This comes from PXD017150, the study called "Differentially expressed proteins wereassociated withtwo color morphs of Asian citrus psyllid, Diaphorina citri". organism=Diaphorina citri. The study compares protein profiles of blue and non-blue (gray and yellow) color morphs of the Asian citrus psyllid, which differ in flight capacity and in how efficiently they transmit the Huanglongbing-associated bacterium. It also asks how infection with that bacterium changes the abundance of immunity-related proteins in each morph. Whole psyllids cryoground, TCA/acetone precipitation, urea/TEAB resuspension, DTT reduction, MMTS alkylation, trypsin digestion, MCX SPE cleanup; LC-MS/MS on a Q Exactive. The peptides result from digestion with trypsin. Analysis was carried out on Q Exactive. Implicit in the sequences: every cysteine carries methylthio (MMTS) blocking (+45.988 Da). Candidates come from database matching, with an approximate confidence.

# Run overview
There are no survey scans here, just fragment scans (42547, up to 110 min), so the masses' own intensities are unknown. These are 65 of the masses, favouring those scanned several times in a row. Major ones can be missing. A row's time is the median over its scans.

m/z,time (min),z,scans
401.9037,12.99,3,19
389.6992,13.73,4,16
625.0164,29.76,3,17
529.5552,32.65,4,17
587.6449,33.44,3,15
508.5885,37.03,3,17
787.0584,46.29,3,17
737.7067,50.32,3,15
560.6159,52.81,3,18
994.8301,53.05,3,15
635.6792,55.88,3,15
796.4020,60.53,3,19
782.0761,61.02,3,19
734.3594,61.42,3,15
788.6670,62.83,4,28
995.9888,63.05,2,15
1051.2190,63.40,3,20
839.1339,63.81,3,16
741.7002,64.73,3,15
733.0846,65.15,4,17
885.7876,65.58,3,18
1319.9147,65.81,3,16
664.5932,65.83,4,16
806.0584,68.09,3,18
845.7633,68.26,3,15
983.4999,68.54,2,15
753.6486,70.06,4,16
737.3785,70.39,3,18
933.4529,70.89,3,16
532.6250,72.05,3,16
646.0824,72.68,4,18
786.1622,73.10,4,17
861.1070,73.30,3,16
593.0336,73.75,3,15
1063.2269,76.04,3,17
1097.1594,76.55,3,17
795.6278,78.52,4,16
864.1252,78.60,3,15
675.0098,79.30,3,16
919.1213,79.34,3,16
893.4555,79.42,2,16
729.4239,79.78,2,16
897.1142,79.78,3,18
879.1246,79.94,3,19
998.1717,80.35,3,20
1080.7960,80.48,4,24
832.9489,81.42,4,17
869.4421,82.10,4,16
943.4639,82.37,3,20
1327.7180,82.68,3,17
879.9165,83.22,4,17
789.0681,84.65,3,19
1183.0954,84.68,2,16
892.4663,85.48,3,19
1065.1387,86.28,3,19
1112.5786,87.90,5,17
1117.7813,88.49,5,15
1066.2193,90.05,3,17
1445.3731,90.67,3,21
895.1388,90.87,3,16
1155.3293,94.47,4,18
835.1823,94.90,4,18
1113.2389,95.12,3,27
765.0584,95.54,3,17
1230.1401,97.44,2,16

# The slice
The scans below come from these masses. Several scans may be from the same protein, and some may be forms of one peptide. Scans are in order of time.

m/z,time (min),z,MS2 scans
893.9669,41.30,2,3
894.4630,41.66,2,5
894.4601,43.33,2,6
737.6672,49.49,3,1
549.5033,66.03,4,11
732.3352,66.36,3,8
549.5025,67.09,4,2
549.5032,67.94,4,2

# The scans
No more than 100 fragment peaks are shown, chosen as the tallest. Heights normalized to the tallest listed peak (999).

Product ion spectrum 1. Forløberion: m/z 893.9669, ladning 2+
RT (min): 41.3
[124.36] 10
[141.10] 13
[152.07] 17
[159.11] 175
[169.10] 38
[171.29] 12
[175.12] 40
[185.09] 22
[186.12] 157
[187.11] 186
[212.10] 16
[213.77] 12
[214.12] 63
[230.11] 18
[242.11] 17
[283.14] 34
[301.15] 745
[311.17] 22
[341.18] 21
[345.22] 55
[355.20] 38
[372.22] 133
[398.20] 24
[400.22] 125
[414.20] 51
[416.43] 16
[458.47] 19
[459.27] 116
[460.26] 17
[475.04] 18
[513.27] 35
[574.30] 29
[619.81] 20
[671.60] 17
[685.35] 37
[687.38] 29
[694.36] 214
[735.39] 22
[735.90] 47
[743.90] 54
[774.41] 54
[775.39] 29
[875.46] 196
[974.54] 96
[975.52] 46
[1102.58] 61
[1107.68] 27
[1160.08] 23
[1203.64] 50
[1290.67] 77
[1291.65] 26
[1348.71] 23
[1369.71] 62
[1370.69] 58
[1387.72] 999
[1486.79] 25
What it could be:
1. SVNVPSTQVTSIDNGLR (confidence 99%)
Protein: Mitochondrial-processing peptidase subunit beta-like (LOC103504947, A0A1S4ET77)
Explained peaks:
159.11	a2
169.10	b2-H2O
175.12	y1
185.09	int(PS)
186.12	int(VN-CO)
187.11	b2
212.10	int(TQ-H2O)
214.12	int(VN)
230.11	int(TQ)
283.14	b3-H2O
301.15	b3
311.17	int(NVP)
345.22	y3
372.22	a4
398.20	int(NVPS)
400.22	b4
414.20	int(PSTQ)
459.27	y4
513.27	int(PSTQV)
574.30	y5
685.35	b7
687.38	y6
694.36	y13(2+)
735.39	y14-NH3(2+)
743.90	y14(2+)
774.41	y7
875.46	y8
974.54	y9
1102.58	y10
1203.64	y11
1290.67	y12
1369.71	y13-H2O
1370.69	y13-NH3
1387.72	y13
1486.79	y14

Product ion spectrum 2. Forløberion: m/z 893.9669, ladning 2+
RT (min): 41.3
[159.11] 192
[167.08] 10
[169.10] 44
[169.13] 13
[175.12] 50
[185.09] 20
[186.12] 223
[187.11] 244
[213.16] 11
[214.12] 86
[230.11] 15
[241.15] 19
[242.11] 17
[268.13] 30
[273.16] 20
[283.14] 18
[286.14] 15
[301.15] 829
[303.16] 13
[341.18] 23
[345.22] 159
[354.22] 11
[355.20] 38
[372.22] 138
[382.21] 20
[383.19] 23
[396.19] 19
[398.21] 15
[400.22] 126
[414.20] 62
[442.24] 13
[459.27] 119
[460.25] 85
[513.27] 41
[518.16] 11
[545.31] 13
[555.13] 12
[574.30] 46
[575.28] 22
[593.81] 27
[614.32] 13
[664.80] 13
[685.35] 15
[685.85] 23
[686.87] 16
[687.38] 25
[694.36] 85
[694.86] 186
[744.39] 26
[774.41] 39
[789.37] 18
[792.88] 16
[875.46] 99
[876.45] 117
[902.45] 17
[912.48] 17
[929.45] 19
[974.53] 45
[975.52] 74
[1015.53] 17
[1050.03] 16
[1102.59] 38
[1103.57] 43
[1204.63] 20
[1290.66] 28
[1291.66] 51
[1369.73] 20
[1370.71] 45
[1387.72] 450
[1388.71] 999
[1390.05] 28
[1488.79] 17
Same precursor as scan 1 and at about the same time. Recurring here: that scan's y6, y7, y8, y9, y10, y12, y13 and y13(2+).
What it could be:
1. SVNVPSTQVTSIDNGLR (confidence 99%)
Protein: Mitochondrial-processing peptidase subunit beta-like (LOC103504947, A0A1S4ET77)
Explained peaks:
159.11	a2
167.08	int(PS-H2O)
169.10	b2-H2O
175.12	y1
185.09	int(PS)
186.12	int(VN-CO)
187.11	b2
214.12	int(VN)
230.11	int(TQ)
268.13	int(PST-H2O)
273.16	a3
283.14	b3-H2O
286.14	int(PST)
301.15	b3
345.22	y3
372.22	a4
382.21	b4-H2O
383.19	b4-NH3
398.21	int(NVPS)
400.22	b4
414.20	int(PSTQ)
442.24	y4-NH3
459.27	y4
513.27	int(PSTQV)
574.30	y5
614.32	int(PSTQVT)
685.35	b7
685.85	y13-NH3(2+)
687.38	y6
694.36	y13(2+)
774.41	y7
875.46	y8
912.48	b9
974.53	y9
1102.59	y10
1290.66	y12
1387.72	y13

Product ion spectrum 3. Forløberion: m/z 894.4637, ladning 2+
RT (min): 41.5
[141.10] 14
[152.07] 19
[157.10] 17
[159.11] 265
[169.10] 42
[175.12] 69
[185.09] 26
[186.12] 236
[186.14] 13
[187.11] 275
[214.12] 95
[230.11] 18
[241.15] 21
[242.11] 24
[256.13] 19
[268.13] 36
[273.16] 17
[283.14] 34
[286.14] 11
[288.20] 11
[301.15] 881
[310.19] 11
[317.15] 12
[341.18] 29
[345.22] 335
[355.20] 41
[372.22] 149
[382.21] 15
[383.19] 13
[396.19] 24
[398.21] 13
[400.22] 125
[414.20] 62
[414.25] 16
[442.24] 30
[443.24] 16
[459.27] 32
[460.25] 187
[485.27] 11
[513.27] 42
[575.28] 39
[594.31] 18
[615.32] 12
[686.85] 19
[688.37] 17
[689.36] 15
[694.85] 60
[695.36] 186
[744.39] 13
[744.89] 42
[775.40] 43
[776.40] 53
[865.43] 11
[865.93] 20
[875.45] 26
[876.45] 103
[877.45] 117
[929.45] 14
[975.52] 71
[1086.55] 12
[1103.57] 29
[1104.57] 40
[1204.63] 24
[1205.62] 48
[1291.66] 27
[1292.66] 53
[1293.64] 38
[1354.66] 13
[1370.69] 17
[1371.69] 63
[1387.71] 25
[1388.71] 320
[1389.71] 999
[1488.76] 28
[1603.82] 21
Compared with scan 1, this peptide measures about 0.99 Da heavier. The peaks in common include that scan's b2, b3, b4, y1 and y3. Shifted by that mass: scan 1's y4 to 460.25, y5 to 575.28, y7 to 775.40, y8 to 876.45, y9 to 975.52.
What it could be:
1. SVNVPSTQVTSIDN(+0.98)GLR (confidence 98%)
Protein: Mitochondrial-processing peptidase subunit beta-like (LOC103504947, A0A1S4ET77)
Explained peaks:
157.10	int(PS-CO)
159.11	a2
169.10	b2-H2O
175.12	y1
185.09	int(PS)
186.12	int(VN-CO)
187.11	b2
214.12	int(VN)
230.11	int(TQ)
268.13	int(PST-H2O)
273.16	a3
283.14	b3-H2O
286.14	int(PST)
288.20	y2
301.15	b3
317.15	int(STQ)
345.22	y3
372.22	a4
382.21	b4-H2O
383.19	b4-NH3
398.21	int(NVPS)
400.22	b4
414.20	int(PSTQ)
442.24	y4-H2O
460.25	y4
513.27	int(PSTQV)
575.28	y5
594.31	y11-NH3(2+)
694.85	y13(2+)
744.39	y14(2+)
775.40	y7
876.45	y8
975.52	y9
1086.55	y10-NH3
1103.57	y10
1104.57	y10 13C
1204.63	y11
1291.66	y12
1370.69	y13-H2O
1371.69	y13-NH3
1388.71	y13

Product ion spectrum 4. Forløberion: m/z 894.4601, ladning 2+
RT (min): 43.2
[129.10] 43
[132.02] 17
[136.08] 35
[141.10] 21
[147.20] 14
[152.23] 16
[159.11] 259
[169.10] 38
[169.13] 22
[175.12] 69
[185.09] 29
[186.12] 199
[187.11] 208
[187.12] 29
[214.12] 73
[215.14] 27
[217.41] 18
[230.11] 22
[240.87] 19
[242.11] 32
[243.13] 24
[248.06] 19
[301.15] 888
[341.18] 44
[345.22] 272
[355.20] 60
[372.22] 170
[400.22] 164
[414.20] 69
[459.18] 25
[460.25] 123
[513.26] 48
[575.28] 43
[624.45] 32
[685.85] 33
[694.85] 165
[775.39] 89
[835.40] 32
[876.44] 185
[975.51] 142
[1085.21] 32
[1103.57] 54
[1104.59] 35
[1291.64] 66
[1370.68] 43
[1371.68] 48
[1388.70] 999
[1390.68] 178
Same precursor as scan 3, but 2 min later. The peaks in common include that scan's y5, y7, y8, y9, y10, y12, y13 and y13(2+).
What it could be:
1. SVNVPSTQVTSIDN(+0.98)GLR (confidence 99%)
Protein: Mitochondrial-processing peptidase subunit beta-like (LOC103504947, A0A1S4ET77)
Explained peaks:
159.11	a2
169.10	b2-H2O
175.12	y1
185.09	int(PS)
186.12	int(VN-CO)
187.11	b2
214.12	int(VN)
230.11	int(TQ)
301.15	b3
345.22	y3
372.22	a4
400.22	b4
414.20	int(PSTQ)
460.25	y4
513.26	int(PSTQV)
575.28	y5
685.85	y13-H2O(2+)
694.85	y13(2+)
775.39	y7
876.44	y8
975.51	y9
1103.57	y10
1291.64	y12
1370.68	y13-H2O
1371.68	y13-NH3
1388.70	y13

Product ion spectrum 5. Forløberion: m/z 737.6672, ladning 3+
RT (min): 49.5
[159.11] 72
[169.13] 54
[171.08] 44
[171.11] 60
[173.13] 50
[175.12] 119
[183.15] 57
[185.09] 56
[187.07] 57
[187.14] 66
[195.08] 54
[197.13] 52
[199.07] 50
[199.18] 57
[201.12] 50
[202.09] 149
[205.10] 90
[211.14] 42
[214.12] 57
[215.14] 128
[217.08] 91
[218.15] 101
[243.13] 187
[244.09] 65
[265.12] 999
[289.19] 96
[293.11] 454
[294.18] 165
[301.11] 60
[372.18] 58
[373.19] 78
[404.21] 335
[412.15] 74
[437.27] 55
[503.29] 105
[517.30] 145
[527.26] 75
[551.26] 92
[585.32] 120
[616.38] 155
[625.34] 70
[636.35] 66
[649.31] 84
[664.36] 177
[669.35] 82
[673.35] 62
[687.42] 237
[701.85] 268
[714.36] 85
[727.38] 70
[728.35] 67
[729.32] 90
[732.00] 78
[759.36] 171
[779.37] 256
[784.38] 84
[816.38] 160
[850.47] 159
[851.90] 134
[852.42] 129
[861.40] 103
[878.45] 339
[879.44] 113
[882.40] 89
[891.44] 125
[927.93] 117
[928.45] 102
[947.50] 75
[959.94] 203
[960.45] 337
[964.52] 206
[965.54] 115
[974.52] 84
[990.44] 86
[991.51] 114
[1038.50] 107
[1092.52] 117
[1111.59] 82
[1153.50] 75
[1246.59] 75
What it could be:
1. YETDANN(+0.98)GVAHFLEHM(+15.99)AFK (confidence 95%)
Protein: Mitochondrial-processing peptidase subunit beta-like (LOC103504947, A0A1S4ET77)
Explained peaks:
265.12	a2
293.11	b2
294.18	y2
301.11	int(DAN)
527.26	int(HFLE)
649.31	y5
673.35	y11(2+)
701.85	y12(2+)
714.36	y6-CH4SO
732.00	precursor-NH3(3+)
759.36	y13(2+)
784.38	y14-CH4SO(2+)
816.38	y14(2+)
851.90	y15(2+)
891.44	y7
959.94	y17(2+)
960.45	y17(2+) 13C
1038.50	y8
1246.59	y10

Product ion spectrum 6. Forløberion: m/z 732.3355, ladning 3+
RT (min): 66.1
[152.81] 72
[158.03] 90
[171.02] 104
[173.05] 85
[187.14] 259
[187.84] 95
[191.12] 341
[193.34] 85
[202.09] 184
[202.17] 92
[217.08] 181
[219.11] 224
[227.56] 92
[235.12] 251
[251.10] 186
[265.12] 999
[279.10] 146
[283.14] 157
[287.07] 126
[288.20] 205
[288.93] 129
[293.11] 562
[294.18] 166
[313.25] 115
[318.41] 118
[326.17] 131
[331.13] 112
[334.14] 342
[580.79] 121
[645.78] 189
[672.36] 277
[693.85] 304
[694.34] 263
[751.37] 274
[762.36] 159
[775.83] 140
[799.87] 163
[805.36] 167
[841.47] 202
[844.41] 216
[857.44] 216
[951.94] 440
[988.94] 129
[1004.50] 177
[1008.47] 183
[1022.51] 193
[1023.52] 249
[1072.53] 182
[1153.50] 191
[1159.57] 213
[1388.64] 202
Compared with scan 5, the neutral mass is about 16.00 Da lighter. Recurring here: scan 5's b2 and y2. Shifted by that mass, divided by the ion's charge: scan 5's y8 to 1022.51, y12(2+) to 693.85, y13(2+) to 751.37, y17(2+) to 951.94.
What it could be:
1. YETDANN(+0.98)GVAHFLEHMAFK (confidence 75%)
Protein: Mitochondrial-processing peptidase subunit beta-like (LOC103504947, A0A1S4ET77), if the peptide is right
Explained peaks:
265.12	a2
293.11	b2
294.18	y2
693.85	y12(2+)
751.37	y13(2+)
762.36	y6
799.87	y14-NH3(2+)
857.44	y7-H2O
951.94	y17(2+)
1004.50	y8-H2O
1022.51	y8
1159.57	y9

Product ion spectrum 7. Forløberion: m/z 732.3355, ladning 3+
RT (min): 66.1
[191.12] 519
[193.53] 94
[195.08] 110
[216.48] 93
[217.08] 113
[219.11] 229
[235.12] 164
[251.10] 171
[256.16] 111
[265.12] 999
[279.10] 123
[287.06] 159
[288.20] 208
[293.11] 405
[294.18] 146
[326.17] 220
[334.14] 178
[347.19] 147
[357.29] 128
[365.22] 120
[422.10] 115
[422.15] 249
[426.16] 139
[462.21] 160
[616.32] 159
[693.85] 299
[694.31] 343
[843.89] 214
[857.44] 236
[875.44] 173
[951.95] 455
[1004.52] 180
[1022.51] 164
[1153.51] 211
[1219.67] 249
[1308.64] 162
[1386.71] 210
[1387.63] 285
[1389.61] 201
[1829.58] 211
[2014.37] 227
Compared with scan 5, the neutral mass is about 16.00 Da lighter. The peaks in common include that scan's b2 and y2. Shifted by that mass, divided by the ion's charge: scan 5's y7 to 875.44, y8 to 1022.51, y12(2+) to 693.85, y15(2+) to 843.89, y17(2+) to 951.95.
What it could be:
1. YETDANN(+0.98)GVAHFLEHMAFK (confidence 70%)
2. YETDAN(+0.98)NGVAHFLEHMAFK (confidence 5%)
Protein: Mitochondrial-processing peptidase subunit beta-like (LOC103504947, A0A1S4ET77), if the peptide is right
Explained peaks, assuming the first:
265.12	a2
293.11	b2
294.18	y2
365.22	y3
693.85	y12(2+)
843.89	y15(2+)
857.44	y7-H2O
875.44	y7
951.95	y17(2+)
1004.52	y8-H2O
1022.51	y8
1386.71	y12

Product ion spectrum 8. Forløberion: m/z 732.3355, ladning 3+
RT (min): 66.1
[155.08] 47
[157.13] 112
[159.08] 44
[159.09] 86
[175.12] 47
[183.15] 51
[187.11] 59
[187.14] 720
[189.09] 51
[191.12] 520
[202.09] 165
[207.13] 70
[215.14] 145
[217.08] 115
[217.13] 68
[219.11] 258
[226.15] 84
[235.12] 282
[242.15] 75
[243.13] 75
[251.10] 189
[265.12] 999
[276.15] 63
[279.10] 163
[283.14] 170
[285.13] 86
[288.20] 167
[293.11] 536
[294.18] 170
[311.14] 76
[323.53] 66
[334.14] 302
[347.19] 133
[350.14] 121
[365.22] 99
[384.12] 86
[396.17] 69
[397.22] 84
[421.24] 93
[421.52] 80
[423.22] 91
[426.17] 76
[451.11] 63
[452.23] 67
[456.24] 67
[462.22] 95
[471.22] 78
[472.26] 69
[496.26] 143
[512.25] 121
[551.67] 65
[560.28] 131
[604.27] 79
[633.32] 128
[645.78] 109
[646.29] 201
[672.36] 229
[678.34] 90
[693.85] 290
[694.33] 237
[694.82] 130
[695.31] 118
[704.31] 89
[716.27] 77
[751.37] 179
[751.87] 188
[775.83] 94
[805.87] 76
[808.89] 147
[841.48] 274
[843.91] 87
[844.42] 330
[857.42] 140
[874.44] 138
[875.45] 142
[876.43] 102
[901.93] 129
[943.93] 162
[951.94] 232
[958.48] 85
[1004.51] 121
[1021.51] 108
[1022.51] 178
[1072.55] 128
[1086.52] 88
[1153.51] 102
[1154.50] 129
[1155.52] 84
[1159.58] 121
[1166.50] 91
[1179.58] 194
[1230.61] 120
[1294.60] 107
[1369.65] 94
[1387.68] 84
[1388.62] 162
Compared with scan 5, this peptide measures about 16.00 Da lighter. The peaks in common include scan 5's b2 and y2. Shifted by that mass, divided by the ion's charge: that scan's y5 to 633.32, y7 to 875.45, y8 to 1022.51, y10 to 1230.61, y12(2+) to 693.85.
What it could be:
1. YETDANN(+0.98)GVAHFLEHMAFK (confidence 95%)
Protein: Mitochondrial-processing peptidase subunit beta-like (LOC103504947, A0A1S4ET77)
Explained peaks:
265.12	a2
293.11	b2
294.18	y2
365.22	y3
496.26	y4
633.32	y5
693.85	y12(2+)
751.37	y13(2+)
751.87	y13(2+) 13C
843.91	y15(2+)
875.45	y7
951.94	y17(2+)
1004.51	y8-H2O
1022.51	y8
1159.58	y9
1230.61	y10

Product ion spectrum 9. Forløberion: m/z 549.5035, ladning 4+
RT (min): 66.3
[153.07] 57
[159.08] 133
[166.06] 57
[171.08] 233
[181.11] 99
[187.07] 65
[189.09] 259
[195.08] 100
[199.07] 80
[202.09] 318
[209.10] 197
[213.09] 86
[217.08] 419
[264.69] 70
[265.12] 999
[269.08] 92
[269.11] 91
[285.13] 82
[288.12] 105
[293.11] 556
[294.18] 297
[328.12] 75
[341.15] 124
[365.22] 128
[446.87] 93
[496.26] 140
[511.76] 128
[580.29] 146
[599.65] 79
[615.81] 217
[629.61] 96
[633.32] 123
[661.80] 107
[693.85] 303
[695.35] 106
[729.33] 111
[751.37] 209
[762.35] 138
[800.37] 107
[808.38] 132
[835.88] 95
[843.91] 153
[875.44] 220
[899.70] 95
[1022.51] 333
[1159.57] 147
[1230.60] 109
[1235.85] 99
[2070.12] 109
The same neutral mass as scan 8, at another charge and at about the same time. Recurring here: that scan's y5, y7, y8, y9, y10, y12(2+), y13(2+) and y15(2+).
What it could be:
1. YETDANN(+0.98)GVAHFLEHMAFK (confidence 98%)
Protein: Mitochondrial-processing peptidase subunit beta-like (LOC103504947, A0A1S4ET77)
Explained peaks:
159.08	int(DA-CO)
181.11	int(AH-CO)
187.07	int(DA)
189.09	int(TD-CO)
199.07	int(TD-H2O)
209.10	int(AH)
217.08	int(TD)
265.12	a2
269.11	int(HM)
285.13	int(HF)
288.12	int(TDA)
293.11	b2
294.18	y2
365.22	y3
496.26	y4
511.76	y8(2+)
580.29	y9(2+)
615.81	y10(2+)
633.32	y5
693.85	y12(2+)
751.37	y13(2+)
762.35	y6
808.38	y14(2+)
843.91	y15(2+)
875.44	y7
1022.51	y8
1159.57	y9
1230.60	y10

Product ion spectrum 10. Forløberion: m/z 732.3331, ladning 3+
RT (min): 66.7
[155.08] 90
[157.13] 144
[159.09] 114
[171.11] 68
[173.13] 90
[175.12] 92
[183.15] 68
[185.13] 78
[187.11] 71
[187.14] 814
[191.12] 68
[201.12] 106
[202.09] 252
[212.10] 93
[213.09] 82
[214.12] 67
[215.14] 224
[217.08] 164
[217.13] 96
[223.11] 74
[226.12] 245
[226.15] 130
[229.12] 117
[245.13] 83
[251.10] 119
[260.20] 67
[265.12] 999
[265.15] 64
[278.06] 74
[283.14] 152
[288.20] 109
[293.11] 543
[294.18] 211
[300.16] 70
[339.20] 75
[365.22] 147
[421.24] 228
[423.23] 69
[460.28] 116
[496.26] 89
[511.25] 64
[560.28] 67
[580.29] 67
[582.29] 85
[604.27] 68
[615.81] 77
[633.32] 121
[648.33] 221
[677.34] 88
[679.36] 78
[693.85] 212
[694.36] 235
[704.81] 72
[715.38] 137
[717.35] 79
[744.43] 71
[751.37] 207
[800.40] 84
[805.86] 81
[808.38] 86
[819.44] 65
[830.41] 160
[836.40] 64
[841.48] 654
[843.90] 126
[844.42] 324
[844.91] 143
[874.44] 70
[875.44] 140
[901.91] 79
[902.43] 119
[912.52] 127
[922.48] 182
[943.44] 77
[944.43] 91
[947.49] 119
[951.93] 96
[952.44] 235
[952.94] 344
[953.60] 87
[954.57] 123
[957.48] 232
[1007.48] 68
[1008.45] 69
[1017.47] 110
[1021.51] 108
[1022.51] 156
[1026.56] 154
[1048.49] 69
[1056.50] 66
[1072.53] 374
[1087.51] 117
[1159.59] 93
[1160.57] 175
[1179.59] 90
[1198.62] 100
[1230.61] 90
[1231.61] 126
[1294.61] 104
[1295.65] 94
Same precursor as scan 8. The peaks in common include that scan's y7, y8, y9, y10, y12(2+), y13(2+), y15(2+) and y17(2+).
What it could be:
1. YETDANN(+0.98)GVAHFLEHMAFK (confidence 95%)
Protein: Mitochondrial-processing peptidase subunit beta-like (LOC103504947, A0A1S4ET77)
Explained peaks:
265.12	a2
293.11	b2
294.18	y2
365.22	y3
496.26	y4
580.29	y9(2+)
615.81	y10(2+)
633.32	y5
693.85	y12(2+)
694.36	y12(2+) 13C
751.37	y13(2+)
808.38	y14(2+)
843.90	y15(2+)
875.44	y7
943.44	y17-NH3(2+)
951.93	y17(2+)
1022.51	y8
1159.59	y9
1230.61	y10
1231.61	y10 13C

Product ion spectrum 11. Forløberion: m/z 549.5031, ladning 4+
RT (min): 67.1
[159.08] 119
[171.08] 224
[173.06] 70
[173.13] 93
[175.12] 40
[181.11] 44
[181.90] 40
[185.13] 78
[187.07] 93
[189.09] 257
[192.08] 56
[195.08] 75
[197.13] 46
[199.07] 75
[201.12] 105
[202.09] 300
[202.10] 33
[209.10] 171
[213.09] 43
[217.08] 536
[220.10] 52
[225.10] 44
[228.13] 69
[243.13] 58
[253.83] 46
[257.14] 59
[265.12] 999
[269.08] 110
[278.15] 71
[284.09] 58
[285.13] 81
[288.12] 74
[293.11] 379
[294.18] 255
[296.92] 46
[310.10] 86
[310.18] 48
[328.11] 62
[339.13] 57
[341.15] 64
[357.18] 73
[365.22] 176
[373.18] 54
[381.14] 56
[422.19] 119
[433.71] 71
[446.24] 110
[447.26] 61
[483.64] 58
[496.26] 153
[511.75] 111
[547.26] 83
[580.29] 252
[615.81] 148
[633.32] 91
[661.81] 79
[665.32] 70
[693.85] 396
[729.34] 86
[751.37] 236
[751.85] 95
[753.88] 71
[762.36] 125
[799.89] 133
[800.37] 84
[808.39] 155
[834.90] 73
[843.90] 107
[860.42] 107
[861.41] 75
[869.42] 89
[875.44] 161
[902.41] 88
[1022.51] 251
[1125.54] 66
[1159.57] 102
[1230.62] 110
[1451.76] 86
Same neutral mass as scan 8, at another charge. Recurring here: that scan's y5, y7, y8, y9, y10, y12(2+), y13(2+) and y15(2+).
What it could be:
1. YETDANN(+0.98)GVAHFLEHMAFK (confidence 98%)
Protein: Mitochondrial-processing peptidase subunit beta-like (LOC103504947, A0A1S4ET77)
Explained peaks:
159.08	int(DA-CO)
173.06	int(N(+0.98)G)
181.11	int(AH-CO)
187.07	int(DA)
189.09	int(TD-CO)
199.07	int(TD-H2O)
209.10	int(AH)
217.08	int(TD)
228.13	int(GVA)
243.13	int(LE)
257.14	int(HF-CO)
265.12	a2
285.13	int(HF)
288.12	int(TDA)
293.11	b2
294.18	y2
365.22	y3
373.18	y6-NH3(2+)
496.26	y4
511.75	y8(2+)
580.29	y9(2+)
615.81	y10(2+)
633.32	y5
693.85	y12(2+)
751.37	y13(2+)
762.36	y6
799.89	y14-NH3(2+)
808.39	y14(2+)
834.90	y15-H2O(2+)
843.90	y15(2+)
875.44	y7
1022.51	y8
1159.57	y9
1230.62	y10

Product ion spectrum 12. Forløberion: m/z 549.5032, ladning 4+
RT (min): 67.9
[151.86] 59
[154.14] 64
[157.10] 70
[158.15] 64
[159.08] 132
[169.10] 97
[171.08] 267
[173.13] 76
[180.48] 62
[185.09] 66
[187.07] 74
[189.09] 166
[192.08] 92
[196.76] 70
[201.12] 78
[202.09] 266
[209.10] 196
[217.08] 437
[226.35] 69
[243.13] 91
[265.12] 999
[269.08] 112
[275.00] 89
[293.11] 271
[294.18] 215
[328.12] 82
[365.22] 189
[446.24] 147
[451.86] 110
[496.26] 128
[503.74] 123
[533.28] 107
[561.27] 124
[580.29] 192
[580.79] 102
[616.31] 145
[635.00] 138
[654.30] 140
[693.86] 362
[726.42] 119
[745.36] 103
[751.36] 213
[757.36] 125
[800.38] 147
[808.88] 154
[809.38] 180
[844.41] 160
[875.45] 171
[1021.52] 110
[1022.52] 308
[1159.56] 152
The same precursor as scan 11. Shared peaks include scan 11's y2, y3, y4, y7, y8, y9(2+), y12(2+) and y13(2+).
What it could be:
1. YETDANN(+0.98)GVAHFLEHMAFK (confidence 85%)
Protein: Mitochondrial-processing peptidase subunit beta-like (LOC103504947, A0A1S4ET77)
Explained peaks:
265.12	a2
293.11	b2
294.18	y2
365.22	y3
496.26	y4
580.29	y9(2+)
693.86	y12(2+)
751.36	y13(2+)
875.45	y7
1022.52	y8

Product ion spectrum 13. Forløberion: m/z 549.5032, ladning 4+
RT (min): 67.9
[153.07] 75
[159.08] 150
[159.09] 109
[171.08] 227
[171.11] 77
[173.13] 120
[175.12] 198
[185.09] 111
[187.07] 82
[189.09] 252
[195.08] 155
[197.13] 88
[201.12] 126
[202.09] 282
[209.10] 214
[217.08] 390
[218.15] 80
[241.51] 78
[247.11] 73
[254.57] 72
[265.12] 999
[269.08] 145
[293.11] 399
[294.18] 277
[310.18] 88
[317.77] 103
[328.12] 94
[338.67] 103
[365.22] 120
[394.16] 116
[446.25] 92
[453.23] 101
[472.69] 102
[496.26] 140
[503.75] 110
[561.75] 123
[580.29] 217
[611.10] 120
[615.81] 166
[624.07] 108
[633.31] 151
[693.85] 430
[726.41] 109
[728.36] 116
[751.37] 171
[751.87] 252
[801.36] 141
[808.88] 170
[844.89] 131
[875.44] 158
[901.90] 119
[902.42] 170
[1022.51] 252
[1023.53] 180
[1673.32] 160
Same precursor as scan 12 and at about the same time. The peaks in common include that scan's y2, y3, y4, y7, y8, y9(2+), y12(2+) and y13(2+).
What it could be:
1. YETDANN(+0.98)GVAHFLEHMAFK (confidence 85%)
Protein: Mitochondrial-processing peptidase subunit beta-like (LOC103504947, A0A1S4ET77)
Explained peaks:
265.12	a2
293.11	b2
294.18	y2
365.22	y3
394.16	b3
496.26	y4
580.29	y9(2+)
615.81	y10(2+)
633.31	y5
693.85	y12(2+)
751.37	y13(2+)
751.87	y13(2+) 13C
875.44	y7
1022.51	y8

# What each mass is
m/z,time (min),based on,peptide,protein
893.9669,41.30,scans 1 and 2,SVNVPSTQVTSIDNGLR,Mitochondrial-processing peptidase subunit beta-like (A0A1S4ET77)
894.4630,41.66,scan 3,SVNVPSTQVTSIDN(+0.98)GLR,Mitochondrial-processing peptidase subunit beta-like (A0A1S4ET77)
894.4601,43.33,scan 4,SVNVPSTQVTSIDN(+0.98)GLR,Mitochondrial-processing peptidase subunit beta-like (A0A1S4ET77)
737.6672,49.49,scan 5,YETDANN(+0.98)GVAHFLEHM(+15.99)AFK,Mitochondrial-processing peptidase subunit beta-like (A0A1S4ET77)
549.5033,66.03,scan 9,YETDANN(+0.98)GVAHFLEHMAFK,Mitochondrial-processing peptidase subunit beta-like (A0A1S4ET77)
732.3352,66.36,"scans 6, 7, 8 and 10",YETDANN(+0.98)GVAHFLEHMAFK,Mitochondrial-processing peptidase subunit beta-like (A0A1S4ET77)
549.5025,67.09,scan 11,YETDANN(+0.98)GVAHFLEHMAFK,Mitochondrial-processing peptidase subunit beta-like (A0A1S4ET77)
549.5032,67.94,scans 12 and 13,YETDANN(+0.98)GVAHFLEHMAFK,Mitochondrial-processing peptidase subunit beta-like (A0A1S4ET77)

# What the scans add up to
- Scans 1, 2, 3, 4, 5, 8, 9, 10, 11, 12 and 13: 2 peptides of Mitochondrial-processing peptidase subunit beta-like (LOC103504947, A0A1S4ET77). These scans cover residues 40-56 and 79-97 of its 98 residues. Scans 6 and 7 may belong here too.